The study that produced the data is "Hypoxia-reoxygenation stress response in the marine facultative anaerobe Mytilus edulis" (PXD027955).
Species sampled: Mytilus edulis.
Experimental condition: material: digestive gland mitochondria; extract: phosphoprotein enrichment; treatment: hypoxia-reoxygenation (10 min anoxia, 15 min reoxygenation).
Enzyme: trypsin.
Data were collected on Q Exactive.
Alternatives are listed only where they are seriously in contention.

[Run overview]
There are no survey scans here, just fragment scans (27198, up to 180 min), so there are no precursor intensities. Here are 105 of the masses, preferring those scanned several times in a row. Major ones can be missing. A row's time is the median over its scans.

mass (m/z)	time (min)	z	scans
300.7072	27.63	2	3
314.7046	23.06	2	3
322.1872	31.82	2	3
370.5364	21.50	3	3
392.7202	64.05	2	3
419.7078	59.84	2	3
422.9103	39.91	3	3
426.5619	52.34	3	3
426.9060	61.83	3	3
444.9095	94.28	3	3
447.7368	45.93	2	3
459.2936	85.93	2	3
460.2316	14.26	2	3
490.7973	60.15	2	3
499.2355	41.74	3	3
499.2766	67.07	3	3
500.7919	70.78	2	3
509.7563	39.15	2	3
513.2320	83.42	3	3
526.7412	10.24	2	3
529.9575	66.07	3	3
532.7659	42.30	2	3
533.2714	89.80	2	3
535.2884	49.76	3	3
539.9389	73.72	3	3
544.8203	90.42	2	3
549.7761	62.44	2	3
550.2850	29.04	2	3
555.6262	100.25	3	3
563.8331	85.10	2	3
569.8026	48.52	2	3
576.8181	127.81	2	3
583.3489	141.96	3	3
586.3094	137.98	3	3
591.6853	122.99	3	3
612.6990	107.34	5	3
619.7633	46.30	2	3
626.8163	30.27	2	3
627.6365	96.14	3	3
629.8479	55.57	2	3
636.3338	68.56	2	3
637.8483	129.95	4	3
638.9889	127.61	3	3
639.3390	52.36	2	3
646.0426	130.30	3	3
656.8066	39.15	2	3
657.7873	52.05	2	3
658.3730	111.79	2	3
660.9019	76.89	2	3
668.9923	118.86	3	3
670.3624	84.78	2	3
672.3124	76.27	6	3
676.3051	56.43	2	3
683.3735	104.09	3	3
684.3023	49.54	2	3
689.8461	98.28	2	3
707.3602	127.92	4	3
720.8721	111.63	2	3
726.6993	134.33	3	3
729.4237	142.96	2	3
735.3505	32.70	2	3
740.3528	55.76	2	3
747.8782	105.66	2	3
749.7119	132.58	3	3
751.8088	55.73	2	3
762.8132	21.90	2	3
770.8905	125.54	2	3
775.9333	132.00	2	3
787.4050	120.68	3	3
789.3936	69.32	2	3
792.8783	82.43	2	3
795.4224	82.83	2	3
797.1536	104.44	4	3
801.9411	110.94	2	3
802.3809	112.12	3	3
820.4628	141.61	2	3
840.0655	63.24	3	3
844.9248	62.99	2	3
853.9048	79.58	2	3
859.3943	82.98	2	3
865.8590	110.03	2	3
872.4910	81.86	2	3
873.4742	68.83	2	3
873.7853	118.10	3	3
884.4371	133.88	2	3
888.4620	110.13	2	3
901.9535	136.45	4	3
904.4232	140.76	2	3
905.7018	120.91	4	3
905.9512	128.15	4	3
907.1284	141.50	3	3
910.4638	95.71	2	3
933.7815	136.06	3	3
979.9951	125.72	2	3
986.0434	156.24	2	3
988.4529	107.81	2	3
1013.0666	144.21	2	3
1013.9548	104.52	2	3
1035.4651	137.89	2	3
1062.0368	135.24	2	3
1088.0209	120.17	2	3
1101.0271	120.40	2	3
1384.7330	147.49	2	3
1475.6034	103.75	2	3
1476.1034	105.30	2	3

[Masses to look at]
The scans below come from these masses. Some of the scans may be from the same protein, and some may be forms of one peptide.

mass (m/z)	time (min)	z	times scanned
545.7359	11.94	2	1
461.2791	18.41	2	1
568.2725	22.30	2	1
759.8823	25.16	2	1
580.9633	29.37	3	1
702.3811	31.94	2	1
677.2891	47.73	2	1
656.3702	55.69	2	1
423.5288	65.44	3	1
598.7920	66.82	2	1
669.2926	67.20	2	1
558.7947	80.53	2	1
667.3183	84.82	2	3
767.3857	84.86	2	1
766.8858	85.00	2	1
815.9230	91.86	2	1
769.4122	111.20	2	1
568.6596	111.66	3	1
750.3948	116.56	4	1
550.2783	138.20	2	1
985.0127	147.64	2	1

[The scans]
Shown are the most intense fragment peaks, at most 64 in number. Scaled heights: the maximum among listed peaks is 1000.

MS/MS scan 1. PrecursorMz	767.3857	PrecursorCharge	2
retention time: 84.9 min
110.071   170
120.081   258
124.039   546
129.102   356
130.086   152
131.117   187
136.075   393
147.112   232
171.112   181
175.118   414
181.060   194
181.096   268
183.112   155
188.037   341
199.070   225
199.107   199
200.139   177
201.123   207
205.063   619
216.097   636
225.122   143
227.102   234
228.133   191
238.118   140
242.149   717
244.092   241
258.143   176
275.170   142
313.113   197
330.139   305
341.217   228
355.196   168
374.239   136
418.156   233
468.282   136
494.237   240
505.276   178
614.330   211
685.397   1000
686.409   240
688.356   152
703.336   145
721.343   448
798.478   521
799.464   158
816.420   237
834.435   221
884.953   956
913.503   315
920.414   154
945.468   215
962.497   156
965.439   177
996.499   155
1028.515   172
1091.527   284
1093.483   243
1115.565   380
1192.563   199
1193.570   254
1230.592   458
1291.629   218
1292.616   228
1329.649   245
Peptide candidates:
1. LQVVQNIEDSTMR isolated at M+1: leaning
From: TBC1D8_9 (MEDL_35281, A0A8S3SZ06), if the peptide is right
Assignments: 175.118 y1; 225.122 b2-NH3; 242.149 b2; 341.217 b3; 494.237 y4; 965.439 y8; 1093.483 y9; 1192.563 y10; 1193.570 y10 isotope; 1291.629 y11

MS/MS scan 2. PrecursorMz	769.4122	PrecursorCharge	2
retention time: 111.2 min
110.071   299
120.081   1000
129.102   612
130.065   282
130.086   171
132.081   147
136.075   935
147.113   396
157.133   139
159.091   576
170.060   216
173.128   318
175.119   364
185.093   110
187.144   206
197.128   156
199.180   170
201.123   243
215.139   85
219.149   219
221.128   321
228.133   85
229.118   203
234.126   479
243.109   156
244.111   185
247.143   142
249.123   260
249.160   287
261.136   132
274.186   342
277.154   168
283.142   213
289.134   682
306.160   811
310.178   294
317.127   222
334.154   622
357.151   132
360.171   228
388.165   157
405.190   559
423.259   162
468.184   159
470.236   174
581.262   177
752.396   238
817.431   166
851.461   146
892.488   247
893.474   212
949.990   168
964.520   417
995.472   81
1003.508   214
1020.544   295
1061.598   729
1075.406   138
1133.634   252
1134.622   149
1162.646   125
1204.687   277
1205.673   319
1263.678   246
Peptide candidates:
1. WFAIQNNQLIYK: confident
From: ACAP (MEDL_66630, A0A8S3VC25)
Assignments: 120.081 F immonium; 129.102 y1-H2O; 130.086 y1-NH3; 136.075 Y immonium; 147.113 y1; 159.091 W immonium; 306.160 a2; 310.178 y2; 334.154 b2; 357.151 int. QNN; 405.190 b3; 423.259 y3; 470.236 int. IQNN; 892.488 y7; 1003.508 y8-NH3; 1020.544 y8; 1133.634 y9; 1204.687 y10

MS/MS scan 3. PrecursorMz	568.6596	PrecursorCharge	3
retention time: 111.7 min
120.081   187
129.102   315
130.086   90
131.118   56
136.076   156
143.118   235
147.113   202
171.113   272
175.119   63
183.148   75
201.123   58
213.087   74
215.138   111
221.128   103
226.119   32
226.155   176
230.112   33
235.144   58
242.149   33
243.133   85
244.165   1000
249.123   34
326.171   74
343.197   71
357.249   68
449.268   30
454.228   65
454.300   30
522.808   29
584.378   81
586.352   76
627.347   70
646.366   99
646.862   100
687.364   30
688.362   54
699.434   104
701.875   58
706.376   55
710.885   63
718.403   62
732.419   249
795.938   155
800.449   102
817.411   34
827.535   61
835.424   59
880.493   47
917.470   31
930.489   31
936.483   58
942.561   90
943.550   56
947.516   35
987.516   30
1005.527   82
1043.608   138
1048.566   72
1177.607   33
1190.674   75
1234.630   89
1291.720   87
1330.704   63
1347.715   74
Peptide candidates:
1. IGLETFTDKLTQIPK: confident
From: General vesicular transport factor p115 (MEDL_51634, A0A8S3U061)
Assignments: 120.081 F immonium; 129.102 y1-H2O; 130.086 y1-NH3; 143.118 a2; 147.113 y1; 171.113 b2; 215.138 int. LT; 221.128 int. TF-CO; 226.155 y2-H2O; 230.112 int. TQ; 242.149 int. QI; 243.133 int. LE; 244.165 y2; 249.123 int. TF; 343.197 int. LTQ; 357.249 y3; 586.352 y5; 646.366 y11²⁺; 646.862 y11²⁺ isotope; 699.434 y6; 701.875 y12-H2O²⁺; 710.885 y12²⁺; 795.938 y14²⁺; 827.535 y7; 942.561 y8; 987.516 b9-H2O; 1005.527 b9; 1043.608 y9; 1190.674 y10; 1291.720 y11; 1347.715 b12

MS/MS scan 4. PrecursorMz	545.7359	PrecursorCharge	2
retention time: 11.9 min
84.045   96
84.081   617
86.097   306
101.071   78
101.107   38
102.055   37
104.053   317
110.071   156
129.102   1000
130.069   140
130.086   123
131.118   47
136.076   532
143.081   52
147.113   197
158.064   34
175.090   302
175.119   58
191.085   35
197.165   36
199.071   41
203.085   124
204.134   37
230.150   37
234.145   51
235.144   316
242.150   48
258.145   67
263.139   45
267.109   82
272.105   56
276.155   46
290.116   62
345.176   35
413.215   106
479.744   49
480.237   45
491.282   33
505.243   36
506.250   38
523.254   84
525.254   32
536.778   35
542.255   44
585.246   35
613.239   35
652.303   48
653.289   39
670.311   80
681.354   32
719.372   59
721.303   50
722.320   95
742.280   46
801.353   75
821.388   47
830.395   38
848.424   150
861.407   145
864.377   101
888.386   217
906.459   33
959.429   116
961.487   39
Peptide candidates:
1. MASMQEHEK: confident
From: General vesicular transport factor p115 (MEDL_51634, A0A8S3U061)
Assignments: 84.045 E-H2O immonium; 84.081 K-NH3 immonium; 101.071 Q immonium; 101.107 K immonium; 102.055 E immonium; 104.053 M immonium; 110.071 H immonium; 129.102 y1-H2O; 130.086 y1-NH3; 147.113 y1; 175.090 a2; 203.085 b2; 258.145 y2-H2O; 272.105 b3-H2O; 276.155 y2; 290.116 b3; 413.215 y3; 542.255 y4; 652.303 y5-H2O; 653.289 y5-NH3; 670.311 y5; 801.353 y6; 888.386 y7; 959.429 y8

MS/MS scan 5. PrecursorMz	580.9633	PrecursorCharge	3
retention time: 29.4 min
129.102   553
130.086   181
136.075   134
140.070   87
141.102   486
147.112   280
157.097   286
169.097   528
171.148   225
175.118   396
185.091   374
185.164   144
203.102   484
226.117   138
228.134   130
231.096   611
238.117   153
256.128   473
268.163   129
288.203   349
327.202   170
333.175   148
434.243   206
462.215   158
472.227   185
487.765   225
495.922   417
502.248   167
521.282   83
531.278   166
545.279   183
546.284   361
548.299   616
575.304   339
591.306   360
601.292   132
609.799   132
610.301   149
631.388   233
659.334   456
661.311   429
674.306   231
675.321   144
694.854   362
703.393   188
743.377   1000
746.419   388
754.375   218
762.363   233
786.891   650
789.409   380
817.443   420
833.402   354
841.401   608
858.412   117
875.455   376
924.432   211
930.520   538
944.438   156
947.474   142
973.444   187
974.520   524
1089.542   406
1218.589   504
Peptide candidates:
1. APSPAVEDGKKDEELR: confident
From: General vesicular transport factor p115 (MEDL_51634, A0A8S3U061)
Assignments: 141.102 a2; 157.097 int. PS-CO; 169.097 b2; 175.118 y1; 185.091 int. PS; 228.134 a3; 238.117 b3-H2O; 256.128 b3; 268.163 int. PAV; 288.203 y2; 487.765 y8²⁺; 495.922 y13³⁺; 545.279 y9²⁺; 546.284 y4; 601.292 y10-NH3²⁺; 609.799 y10²⁺; 610.301 y10²⁺ isotope; 659.334 y11²⁺; 661.311 y5; 694.854 y12²⁺; 743.377 y13²⁺; 786.891 y14²⁺; 789.409 y6; 974.520 y8; 1089.542 y9; 1218.589 y10

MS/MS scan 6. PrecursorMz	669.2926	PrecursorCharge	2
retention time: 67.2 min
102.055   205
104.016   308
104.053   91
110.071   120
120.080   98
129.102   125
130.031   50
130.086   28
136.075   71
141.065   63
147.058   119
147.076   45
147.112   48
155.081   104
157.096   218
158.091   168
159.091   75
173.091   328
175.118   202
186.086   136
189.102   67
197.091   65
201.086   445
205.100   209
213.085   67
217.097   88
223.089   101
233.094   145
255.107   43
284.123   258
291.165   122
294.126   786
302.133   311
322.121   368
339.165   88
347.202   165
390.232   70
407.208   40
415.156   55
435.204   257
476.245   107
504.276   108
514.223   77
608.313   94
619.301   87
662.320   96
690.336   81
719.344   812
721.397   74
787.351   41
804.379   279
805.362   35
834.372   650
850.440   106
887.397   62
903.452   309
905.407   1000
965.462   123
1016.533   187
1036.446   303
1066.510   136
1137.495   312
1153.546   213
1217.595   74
Peptide candidates:
1. AETMADGWETAR: confident
From: Allantoate amidinohydrolase (MEDL_66158, A0A8S3VM00)
Assignments: 102.055 E immonium; 104.053 M immonium; 158.091 y1-NH3; 159.091 W immonium; 173.091 a2; 175.118 y1; 201.086 b2; 205.100 int. TM-CO; 233.094 int. TM; 284.123 b3-H2O; 302.133 b3; 347.202 y3; 476.245 y4; 662.320 y5; 719.344 y6; 834.372 y7; 887.397 y8-H2O; 905.407 y8; 1036.446 y9; 1137.495 y10

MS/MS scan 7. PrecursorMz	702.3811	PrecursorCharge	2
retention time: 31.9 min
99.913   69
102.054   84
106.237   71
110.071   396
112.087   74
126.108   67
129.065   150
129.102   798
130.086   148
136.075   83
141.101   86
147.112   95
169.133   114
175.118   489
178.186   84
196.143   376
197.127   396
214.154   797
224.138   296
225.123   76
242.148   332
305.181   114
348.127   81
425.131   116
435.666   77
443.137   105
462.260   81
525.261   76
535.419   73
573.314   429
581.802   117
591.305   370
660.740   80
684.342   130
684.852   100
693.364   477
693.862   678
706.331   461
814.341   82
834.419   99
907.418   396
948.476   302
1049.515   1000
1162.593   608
Peptide candidates:
1. QIITNKDSEISR: confident
From: General vesicular transport factor p115 (MEDL_51634, A0A8S3U061)
Assignments: 102.054 E immonium; 112.087 R-NH3 immonium; 175.118 y1; 214.154 a2; 224.138 b2-H2O; 225.123 b2-NH3; 242.148 b2; 525.261 y9²⁺; 581.802 y10²⁺; 591.305 y5; 693.364 prec-H2O²⁺; 693.862 prec-NH3²⁺; 706.331 y6; 834.419 y7; 948.476 y8; 1049.515 y9; 1162.593 y10

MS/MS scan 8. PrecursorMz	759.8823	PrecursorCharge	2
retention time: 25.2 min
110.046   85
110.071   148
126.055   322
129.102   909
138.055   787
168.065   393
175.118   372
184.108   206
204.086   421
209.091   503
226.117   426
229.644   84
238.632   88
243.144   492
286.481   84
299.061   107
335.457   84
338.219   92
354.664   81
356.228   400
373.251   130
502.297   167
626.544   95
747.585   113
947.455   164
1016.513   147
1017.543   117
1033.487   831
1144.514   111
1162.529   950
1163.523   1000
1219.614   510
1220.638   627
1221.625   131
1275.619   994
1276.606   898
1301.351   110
Peptide candidates:
1. KNIEKDLNEC(cam)QK: tentative
From: KRAB (MEDL_32721, A0A8S3SLT6), if the peptide is right
Assignments: 129.102 y1-H2O; 226.117 b2-NH3; 243.144 b2; 338.219 b3-H2O; 356.228 b3; 1163.523 y9; 1276.606 y10

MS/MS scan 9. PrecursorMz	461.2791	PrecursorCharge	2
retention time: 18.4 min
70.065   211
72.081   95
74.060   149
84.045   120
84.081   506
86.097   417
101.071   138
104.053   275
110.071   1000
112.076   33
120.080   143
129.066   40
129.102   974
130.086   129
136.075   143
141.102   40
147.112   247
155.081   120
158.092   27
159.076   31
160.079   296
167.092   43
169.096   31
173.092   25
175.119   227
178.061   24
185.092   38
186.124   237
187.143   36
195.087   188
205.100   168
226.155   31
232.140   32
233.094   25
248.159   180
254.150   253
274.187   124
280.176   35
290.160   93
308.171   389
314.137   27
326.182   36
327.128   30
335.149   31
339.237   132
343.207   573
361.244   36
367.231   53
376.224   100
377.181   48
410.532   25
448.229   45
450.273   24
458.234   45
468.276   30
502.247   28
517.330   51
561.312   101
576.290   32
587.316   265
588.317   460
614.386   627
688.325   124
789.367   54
Peptide candidates:
1. LGHPGVITK: confident
From: Allantoate amidinohydrolase (MEDL_66158, A0A8S3VM00)
Assignments: 70.065 P immonium; 72.081 V immonium; 74.060 T immonium; 84.081 K-NH3 immonium; 86.097 L/I immonium; 110.071 H immonium; 129.102 y1-H2O; 130.086 y1-NH3; 147.112 y1; 248.159 y2; 254.150 int. PGV; 280.176 a3; 290.160 b3-H2O; 308.171 b3; 361.244 y3; 367.231 int. PGVI; 376.224 y7²⁺; 517.330 y5; 561.312 b6; 614.386 y6

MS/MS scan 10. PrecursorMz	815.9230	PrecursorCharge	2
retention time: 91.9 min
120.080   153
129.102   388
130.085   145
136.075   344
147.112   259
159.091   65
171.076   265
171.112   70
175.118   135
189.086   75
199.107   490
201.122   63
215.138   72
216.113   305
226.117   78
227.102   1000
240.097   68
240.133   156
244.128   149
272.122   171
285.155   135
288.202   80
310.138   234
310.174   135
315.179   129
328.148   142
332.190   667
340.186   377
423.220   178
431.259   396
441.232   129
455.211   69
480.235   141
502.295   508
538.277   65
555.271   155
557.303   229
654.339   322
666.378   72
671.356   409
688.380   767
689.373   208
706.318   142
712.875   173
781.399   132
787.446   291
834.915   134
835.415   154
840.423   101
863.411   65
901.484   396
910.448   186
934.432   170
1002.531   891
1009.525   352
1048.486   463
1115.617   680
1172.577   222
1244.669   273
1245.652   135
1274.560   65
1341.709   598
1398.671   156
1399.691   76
Peptide candidates:
1. TSTPELTNVWAVGQK: confident
From: COPS8 (MEDL_57254, A0A8S3UR33)
Assignments: 129.102 y1-H2O; 130.085 y1-NH3; 147.112 y1; 159.091 W immonium; 171.076 b2-H2O; 171.112 int. AV; 189.086 b2; 199.107 int. TP; 215.138 int. LT; 227.102 int. PE; 272.122 b3-H2O; 285.155 int. VGQ; 310.138 int. TPE-H2O; 328.148 int. TPE; 332.190 y3; 340.186 int. PEL; 431.259 y4; 441.232 int. TPEL; 502.295 y5; 555.271 int. PELTN; 654.339 int. PELTNV; 671.356 y12²⁺; 688.380 y6; 712.875 y13-H2O²⁺; 787.446 y7; 901.484 y8; 1002.531 y9; 1115.617 y10; 1341.709 y12

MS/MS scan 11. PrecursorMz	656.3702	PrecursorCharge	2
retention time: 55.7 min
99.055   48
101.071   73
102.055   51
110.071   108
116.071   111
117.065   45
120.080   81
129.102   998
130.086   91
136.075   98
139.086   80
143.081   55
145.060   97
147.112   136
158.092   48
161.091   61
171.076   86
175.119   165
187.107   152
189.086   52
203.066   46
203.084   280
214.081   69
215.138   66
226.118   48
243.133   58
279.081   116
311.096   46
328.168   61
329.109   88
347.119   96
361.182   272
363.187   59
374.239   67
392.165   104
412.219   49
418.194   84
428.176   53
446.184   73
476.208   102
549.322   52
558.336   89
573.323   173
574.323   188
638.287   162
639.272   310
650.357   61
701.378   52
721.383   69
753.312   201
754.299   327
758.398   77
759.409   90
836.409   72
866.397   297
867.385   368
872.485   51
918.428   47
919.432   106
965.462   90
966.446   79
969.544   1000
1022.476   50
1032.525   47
Peptide candidates:
1. DVKPSNILVNGR: fairly confident
From: mitogen-activated protein kinase kinase (MEDL_66956, A0A8S3VCR2)
Assignments: 158.092 y1-NH3; 175.119 y1; 187.107 a2; 549.322 y10²⁺; 558.336 y5; 872.485 y8; 969.544 y9

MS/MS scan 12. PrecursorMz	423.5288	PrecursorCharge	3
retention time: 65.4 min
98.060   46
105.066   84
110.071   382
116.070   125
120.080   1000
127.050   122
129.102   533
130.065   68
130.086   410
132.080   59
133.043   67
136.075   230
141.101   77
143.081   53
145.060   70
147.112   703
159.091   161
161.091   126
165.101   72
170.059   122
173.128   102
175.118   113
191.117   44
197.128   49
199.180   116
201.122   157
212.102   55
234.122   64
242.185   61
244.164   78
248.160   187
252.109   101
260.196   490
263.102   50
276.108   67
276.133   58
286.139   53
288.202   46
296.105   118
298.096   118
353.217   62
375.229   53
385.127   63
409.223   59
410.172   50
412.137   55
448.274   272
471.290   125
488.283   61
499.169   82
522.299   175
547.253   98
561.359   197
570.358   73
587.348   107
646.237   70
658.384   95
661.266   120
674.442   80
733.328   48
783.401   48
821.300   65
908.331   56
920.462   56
Peptide candidates:
1. TSC(cam)HNFFDIK: confident
From: Allantoate amidinohydrolase (MEDL_66158, A0A8S3VM00)
Assignments: 110.071 H immonium; 120.080 F immonium; 129.102 y1-H2O; 130.086 y1-NH3; 133.043 C(cam) immonium; 147.112 y1; 161.091 a2; 242.185 y2-H2O; 260.196 y2; 375.229 y3; 385.127 int. SC(cam)H; 410.172 int. FFD; 412.137 int. C(cam)HN; 499.169 int. SC(cam)HN; 522.299 y4; 783.401 y6; 920.462 y7

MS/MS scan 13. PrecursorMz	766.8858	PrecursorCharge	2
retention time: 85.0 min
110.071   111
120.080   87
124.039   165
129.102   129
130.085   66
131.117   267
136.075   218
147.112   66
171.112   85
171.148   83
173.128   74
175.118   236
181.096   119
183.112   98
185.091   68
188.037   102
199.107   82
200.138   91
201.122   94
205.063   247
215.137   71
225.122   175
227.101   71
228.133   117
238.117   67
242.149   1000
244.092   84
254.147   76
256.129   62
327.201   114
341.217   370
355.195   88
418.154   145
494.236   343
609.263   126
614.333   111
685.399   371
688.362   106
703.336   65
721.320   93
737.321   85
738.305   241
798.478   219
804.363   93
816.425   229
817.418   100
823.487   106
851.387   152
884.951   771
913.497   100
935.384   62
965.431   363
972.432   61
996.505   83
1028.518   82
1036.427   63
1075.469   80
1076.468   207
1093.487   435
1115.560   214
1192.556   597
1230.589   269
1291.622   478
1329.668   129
Peptide candidates:
1. LQVVQNIEDSTMR: confident
From: TBC1D8_9 (MEDL_35281, A0A8S3SZ06)
Assignments: 175.118 y1; 200.138 int. QV-CO; 225.122 b2-NH3; 228.133 int. QV; 242.149 b2; 327.201 int. QVV; 341.217 b3; 494.236 y4; 609.263 y5; 738.305 y6; 851.387 y7; 965.431 y8; 1075.469 y9-H2O; 1076.468 y9-NH3; 1093.487 y9; 1192.556 y10; 1291.622 y11

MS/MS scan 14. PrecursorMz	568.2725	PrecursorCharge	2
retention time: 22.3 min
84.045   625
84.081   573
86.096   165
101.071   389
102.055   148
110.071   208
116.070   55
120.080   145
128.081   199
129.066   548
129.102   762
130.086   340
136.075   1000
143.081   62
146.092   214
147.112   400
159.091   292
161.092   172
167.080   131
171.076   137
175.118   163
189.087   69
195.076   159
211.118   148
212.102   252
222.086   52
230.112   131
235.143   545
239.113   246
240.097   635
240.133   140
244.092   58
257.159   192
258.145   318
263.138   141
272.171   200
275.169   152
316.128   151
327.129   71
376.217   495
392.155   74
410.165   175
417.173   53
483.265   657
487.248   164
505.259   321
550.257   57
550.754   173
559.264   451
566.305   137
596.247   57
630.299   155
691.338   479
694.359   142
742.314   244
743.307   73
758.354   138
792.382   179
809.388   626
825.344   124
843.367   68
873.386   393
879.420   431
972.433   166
Peptide candidates:
1. QQSTWETQK: confident
From: TBC1D8_9 (MEDL_35281, A0A8S3SZ06)
Assignments: 84.045 E-H2O immonium; 84.081 K-NH3 immonium; 101.071 a1; 102.055 E immonium; 129.102 y1-H2O; 130.086 y1-NH3; 147.112 y1; 159.091 W immonium; 239.113 b2-H2O; 240.097 b2-NH3; 257.159 y2-H2O; 258.145 y2-NH3; 275.169 y2; 327.129 b3-NH3; 376.217 y3; 417.173 int. TWE; 487.248 y4-H2O; 505.259 y4; 559.264 prec-H2O²⁺; 691.338 y5; 742.314 b6-H2O; 792.382 y6; 843.367 b7-H2O; 879.420 y7
Probably mixed in: VYDQM(ox)PNPR (2+), giving 175.118 y1; 263.138 b2; 272.171 y2; 483.265 y4; 630.299 y5; 758.354 y6; 873.386 y7

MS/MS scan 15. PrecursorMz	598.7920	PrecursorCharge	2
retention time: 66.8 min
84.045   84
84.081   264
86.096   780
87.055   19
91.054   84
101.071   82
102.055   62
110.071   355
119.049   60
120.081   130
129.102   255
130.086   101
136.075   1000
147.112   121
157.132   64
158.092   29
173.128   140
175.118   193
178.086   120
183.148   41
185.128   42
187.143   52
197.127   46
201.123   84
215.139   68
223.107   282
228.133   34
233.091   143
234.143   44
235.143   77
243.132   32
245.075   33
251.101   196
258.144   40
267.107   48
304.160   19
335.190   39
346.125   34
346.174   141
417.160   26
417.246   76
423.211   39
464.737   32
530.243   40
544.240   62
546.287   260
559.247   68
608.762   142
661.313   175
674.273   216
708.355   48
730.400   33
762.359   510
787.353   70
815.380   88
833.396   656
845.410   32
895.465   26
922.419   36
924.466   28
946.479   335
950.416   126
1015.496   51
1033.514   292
Peptide candidates:
1. YSLATDEIER: confident
From: TBC1D8_9 (MEDL_35281, A0A8S3SZ06)
Assignments: 84.045 E-H2O immonium; 86.096 L/I immonium; 102.055 E immonium; 136.075 Y immonium; 157.132 int. LA-CO; 158.092 y1-NH3; 173.128 int. SL-CO; 175.118 y1; 185.128 int. LA; 201.123 int. SL; 215.139 int. EI-CO; 223.107 a2; 233.091 b2-H2O; 243.132 int. EI; 245.075 int. DE; 251.101 b2; 304.160 y2; 346.125 int. TDE; 346.174 b3-H2O; 417.160 int. ATDE; 417.246 y3; 464.737 y8-H2O²⁺; 546.287 y4; 661.313 y5; 762.359 y6; 815.380 y7-H2O; 833.396 y7; 946.479 y8; 1015.496 y9-H2O; 1033.514 y9

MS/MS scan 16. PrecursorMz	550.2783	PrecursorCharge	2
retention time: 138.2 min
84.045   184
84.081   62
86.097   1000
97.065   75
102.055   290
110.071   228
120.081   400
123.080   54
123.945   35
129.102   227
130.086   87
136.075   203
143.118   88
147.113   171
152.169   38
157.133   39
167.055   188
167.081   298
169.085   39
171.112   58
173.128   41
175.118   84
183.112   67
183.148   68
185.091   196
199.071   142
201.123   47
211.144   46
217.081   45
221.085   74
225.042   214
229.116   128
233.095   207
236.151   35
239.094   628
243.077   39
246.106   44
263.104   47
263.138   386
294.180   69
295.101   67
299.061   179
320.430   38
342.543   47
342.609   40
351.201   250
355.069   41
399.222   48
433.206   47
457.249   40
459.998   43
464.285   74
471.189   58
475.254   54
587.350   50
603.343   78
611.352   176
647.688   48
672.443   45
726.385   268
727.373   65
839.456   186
Peptide candidates: none found

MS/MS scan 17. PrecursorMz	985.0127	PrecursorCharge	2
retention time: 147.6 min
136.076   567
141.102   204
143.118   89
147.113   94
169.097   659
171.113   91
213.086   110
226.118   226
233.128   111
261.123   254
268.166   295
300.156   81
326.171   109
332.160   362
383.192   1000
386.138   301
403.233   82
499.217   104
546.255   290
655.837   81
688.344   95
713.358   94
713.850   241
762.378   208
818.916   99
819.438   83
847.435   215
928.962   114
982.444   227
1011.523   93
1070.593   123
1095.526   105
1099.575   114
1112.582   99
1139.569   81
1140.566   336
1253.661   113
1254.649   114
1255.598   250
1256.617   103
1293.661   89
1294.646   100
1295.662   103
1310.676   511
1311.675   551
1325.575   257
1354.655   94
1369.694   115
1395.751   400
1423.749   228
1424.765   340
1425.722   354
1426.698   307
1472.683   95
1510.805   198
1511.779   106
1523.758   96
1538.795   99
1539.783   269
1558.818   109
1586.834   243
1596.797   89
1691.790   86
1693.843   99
Peptide candidates: no peptide assigned

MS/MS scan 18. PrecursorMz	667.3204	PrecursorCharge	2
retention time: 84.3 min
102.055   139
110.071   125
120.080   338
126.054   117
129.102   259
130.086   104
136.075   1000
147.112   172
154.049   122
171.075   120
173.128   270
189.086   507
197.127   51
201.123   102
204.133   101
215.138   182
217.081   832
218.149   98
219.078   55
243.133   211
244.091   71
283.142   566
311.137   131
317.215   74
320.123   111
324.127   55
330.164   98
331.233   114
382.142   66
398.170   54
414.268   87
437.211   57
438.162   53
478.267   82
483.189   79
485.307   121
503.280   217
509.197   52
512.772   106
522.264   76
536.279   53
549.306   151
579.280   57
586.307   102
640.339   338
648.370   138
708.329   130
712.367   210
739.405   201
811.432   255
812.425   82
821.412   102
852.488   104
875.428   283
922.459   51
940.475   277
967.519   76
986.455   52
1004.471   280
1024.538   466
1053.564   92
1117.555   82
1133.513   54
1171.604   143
Peptide candidates:
1. SLEEEEEEVLK: fairly confident
From: RANBP1 (MEDL_59750, A0A8S3UQ62)
Assignments: 102.055 E immonium; 129.102 y1-H2O; 130.086 y1-NH3; 147.112 y1; 173.128 a2; 201.123 b2; 330.164 b3; 875.428 y7; 986.455 y8-H2O; 1004.471 y8; 1133.513 y9
Probably mixed in: YFGDIVHGELGK (2+), giving 204.133 y2; 311.137 b2; 317.215 y3; 503.280 y5; 640.339 y6; 739.405 y7; 852.488 y8; 967.519 y9; 1024.538 y10; 1171.604 y11

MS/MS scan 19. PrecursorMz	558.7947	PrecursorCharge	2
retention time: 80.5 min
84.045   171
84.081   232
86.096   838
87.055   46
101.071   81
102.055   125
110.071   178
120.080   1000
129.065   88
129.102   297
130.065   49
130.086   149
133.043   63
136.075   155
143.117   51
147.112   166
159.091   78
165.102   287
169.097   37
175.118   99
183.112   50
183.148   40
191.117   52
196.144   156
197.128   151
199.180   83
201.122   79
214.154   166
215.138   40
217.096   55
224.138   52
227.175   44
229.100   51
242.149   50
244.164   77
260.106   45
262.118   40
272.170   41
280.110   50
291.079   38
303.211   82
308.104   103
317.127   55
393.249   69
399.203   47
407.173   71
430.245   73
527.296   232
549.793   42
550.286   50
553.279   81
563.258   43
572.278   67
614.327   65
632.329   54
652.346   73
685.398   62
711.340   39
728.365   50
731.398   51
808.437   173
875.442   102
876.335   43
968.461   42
Peptide candidates:
1. QIFNSPPWK: confident
From: a variant or close relative of Allantoate amidinohydrolase (MEDL_66158, A0A8S3VM00)
Assignments: 84.045 Q-NH3 immonium; 84.081 K-NH3 immonium; 86.096 L/I immonium; 87.055 N immonium; 101.071 a1; 120.080 F immonium; 129.102 y1-H2O; 130.086 y1-NH3; 147.112 y1; 159.091 W immonium; 214.154 a2; 224.138 b2-H2O; 242.149 b2; 262.118 int. FN; 430.245 y3; 527.296 y4; 549.793 prec-H2O²⁺; 572.278 b5-H2O; 614.327 y5; 711.340 y6-NH3; 728.365 y6; 875.442 y7

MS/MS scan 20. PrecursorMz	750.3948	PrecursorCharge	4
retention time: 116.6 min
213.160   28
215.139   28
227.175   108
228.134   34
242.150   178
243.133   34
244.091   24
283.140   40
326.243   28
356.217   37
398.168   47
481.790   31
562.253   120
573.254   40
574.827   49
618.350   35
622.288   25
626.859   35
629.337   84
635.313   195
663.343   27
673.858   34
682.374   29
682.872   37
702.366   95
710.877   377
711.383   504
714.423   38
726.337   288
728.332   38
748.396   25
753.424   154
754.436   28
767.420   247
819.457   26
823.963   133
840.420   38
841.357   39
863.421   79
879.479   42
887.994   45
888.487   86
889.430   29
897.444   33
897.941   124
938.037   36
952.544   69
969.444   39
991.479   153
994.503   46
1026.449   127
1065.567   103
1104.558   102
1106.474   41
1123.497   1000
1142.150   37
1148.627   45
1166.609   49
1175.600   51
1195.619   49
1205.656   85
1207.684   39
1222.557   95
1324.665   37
Peptide candidates:
1. KPGRPAILEADSQGILQVPGQDWSMFR isolated at M+2: confident
From: Allantoate amidinohydrolase (MEDL_66158, A0A8S3VM00)
Assignments: 215.139 int. LE-CO; 227.175 int. IL; 228.134 int. QV; 242.150 int. LQ; 243.133 int. LE; 244.091 int. QD; 283.140 int. PGQ; 356.217 int. ILE; 398.168 int. PGQD; 481.790 b9²⁺; 562.253 y9²⁺; 574.827 b11²⁺; 618.350 b12²⁺; 673.858 b13-NH3²⁺; 682.374 b13²⁺; 682.872 b13²⁺ isotope; 702.366 b14-NH3²⁺; 710.877 b14²⁺; 711.383 b14²⁺ isotope; 726.337 y5; 767.420 b15²⁺; 823.963 b16²⁺; 841.357 y6; 879.479 b17-NH3²⁺; 887.994 b17²⁺; 969.444 y7; 1026.449 y8; 1106.474 y9-NH3; 1123.497 y9; 1148.627 b11; 1222.557 y10

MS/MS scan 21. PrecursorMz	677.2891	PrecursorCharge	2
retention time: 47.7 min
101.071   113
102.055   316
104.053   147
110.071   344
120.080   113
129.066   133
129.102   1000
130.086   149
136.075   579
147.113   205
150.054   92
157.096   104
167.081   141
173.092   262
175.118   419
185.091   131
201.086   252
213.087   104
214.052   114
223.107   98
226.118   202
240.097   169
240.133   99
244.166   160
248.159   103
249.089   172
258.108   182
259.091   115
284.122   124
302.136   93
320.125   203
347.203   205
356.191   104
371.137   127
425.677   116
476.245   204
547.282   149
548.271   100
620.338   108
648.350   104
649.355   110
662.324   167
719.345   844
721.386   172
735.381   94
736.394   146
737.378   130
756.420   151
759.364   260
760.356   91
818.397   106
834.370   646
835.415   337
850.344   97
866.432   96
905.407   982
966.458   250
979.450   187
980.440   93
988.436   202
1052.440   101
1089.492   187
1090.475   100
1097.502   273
Compared with scan 6, this peptide measures about 15.99 Da heavier. The peaks in common include scan 6's b3, y1, y3, y4, y5, y6, y7 and y8. Shifted by that mass: that scan's y9 to 1052.440.
Peptide candidates:
1. AETM(ox)ADGWETAR: confident
From: Allantoate amidinohydrolase (MEDL_66158, A0A8S3VM00)
Assignments: 102.055 E immonium; 104.053 M immonium; 173.092 a2; 175.118 y1; 201.086 b2; 284.122 b3-H2O; 302.136 b3; 320.125 int. TM(ox)A; 347.203 y3; 476.245 y4; 662.324 y5; 719.345 y6; 834.370 y7; 905.407 y8; 1052.440 y9; 1089.492 y10-CH4SO

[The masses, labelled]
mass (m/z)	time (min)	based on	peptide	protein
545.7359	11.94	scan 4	MASMQEHEK	General vesicular transport factor p115 (A0A8S3U061)
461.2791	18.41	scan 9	LGHPGVITK	Allantoate amidinohydrolase (A0A8S3VM00)
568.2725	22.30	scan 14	QQSTWETQK	TBC1D8_9 (A0A8S3SZ06)
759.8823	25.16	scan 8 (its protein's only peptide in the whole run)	KNIEKDLNEC(cam)QK (only a guess)	KRAB (A0A8S3SLT6), if the peptide is right (rests on one peptide)
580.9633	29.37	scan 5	APSPAVEDGKKDEELR	General vesicular transport factor p115 (A0A8S3U061)
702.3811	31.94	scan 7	QIITNKDSEISR	General vesicular transport factor p115 (A0A8S3U061)
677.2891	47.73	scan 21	AETM(ox)ADGWETAR	Allantoate amidinohydrolase (A0A8S3VM00)
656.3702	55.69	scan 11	DVKPSNILVNGR	mitogen-activated protein kinase kinase (A0A8S3VCR2)
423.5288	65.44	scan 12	TSC(cam)HNFFDIK	Allantoate amidinohydrolase (A0A8S3VM00)
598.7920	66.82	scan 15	YSLATDEIER	TBC1D8_9 (A0A8S3SZ06)
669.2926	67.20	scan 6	AETMADGWETAR	Allantoate amidinohydrolase (A0A8S3VM00)
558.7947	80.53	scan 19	QIFNSPPWK	a variant or close relative of Allantoate amidinohydrolase (A0A8S3VM00)
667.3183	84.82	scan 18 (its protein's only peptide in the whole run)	SLEEEEEEVLK	RANBP1 (A0A8S3UQ62) (rests on one peptide)
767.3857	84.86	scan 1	LQVVQNIEDSTMR isolated at M+1 (uncertain)	TBC1D8_9 (A0A8S3SZ06), if the peptide is right
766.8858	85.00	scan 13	LQVVQNIEDSTMR	TBC1D8_9 (A0A8S3SZ06)
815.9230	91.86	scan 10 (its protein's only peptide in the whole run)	TSTPELTNVWAVGQK	COPS8 (A0A8S3UR33) (rests on one peptide)
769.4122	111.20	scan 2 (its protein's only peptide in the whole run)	WFAIQNNQLIYK	ACAP (A0A8S3VC25) (rests on one peptide)
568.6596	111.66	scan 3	IGLETFTDKLTQIPK	General vesicular transport factor p115 (A0A8S3U061)
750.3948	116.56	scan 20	KPGRPAILEADSQGILQVPGQDWSMFR isolated at M+2	Allantoate amidinohydrolase (A0A8S3VM00)
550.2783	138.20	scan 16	unassigned	-
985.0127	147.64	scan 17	unassigned	-

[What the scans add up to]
- Scans 3, 4, 5 and 7: 4 peptides of General vesicular transport factor p115 (MEDL_51634, A0A8S3U061). These scans cover residues 537-551, 606-614, 673-688 and 758-769 of its 884 residues.
- Scans 6, 9, 12, 19, 20 and 21: 5 peptides of Allantoate amidinohydrolase (MEDL_66158, A0A8S3VM00) or of its close relatives.
- Scans 13, 14 and 15: 3 peptides of TBC1D8_9 (MEDL_35281, A0A8S3SZ06). These scans cover residues 528-537, 778-790 and 1275-1283 of its 1288 residues. Scan 1 may belong here too.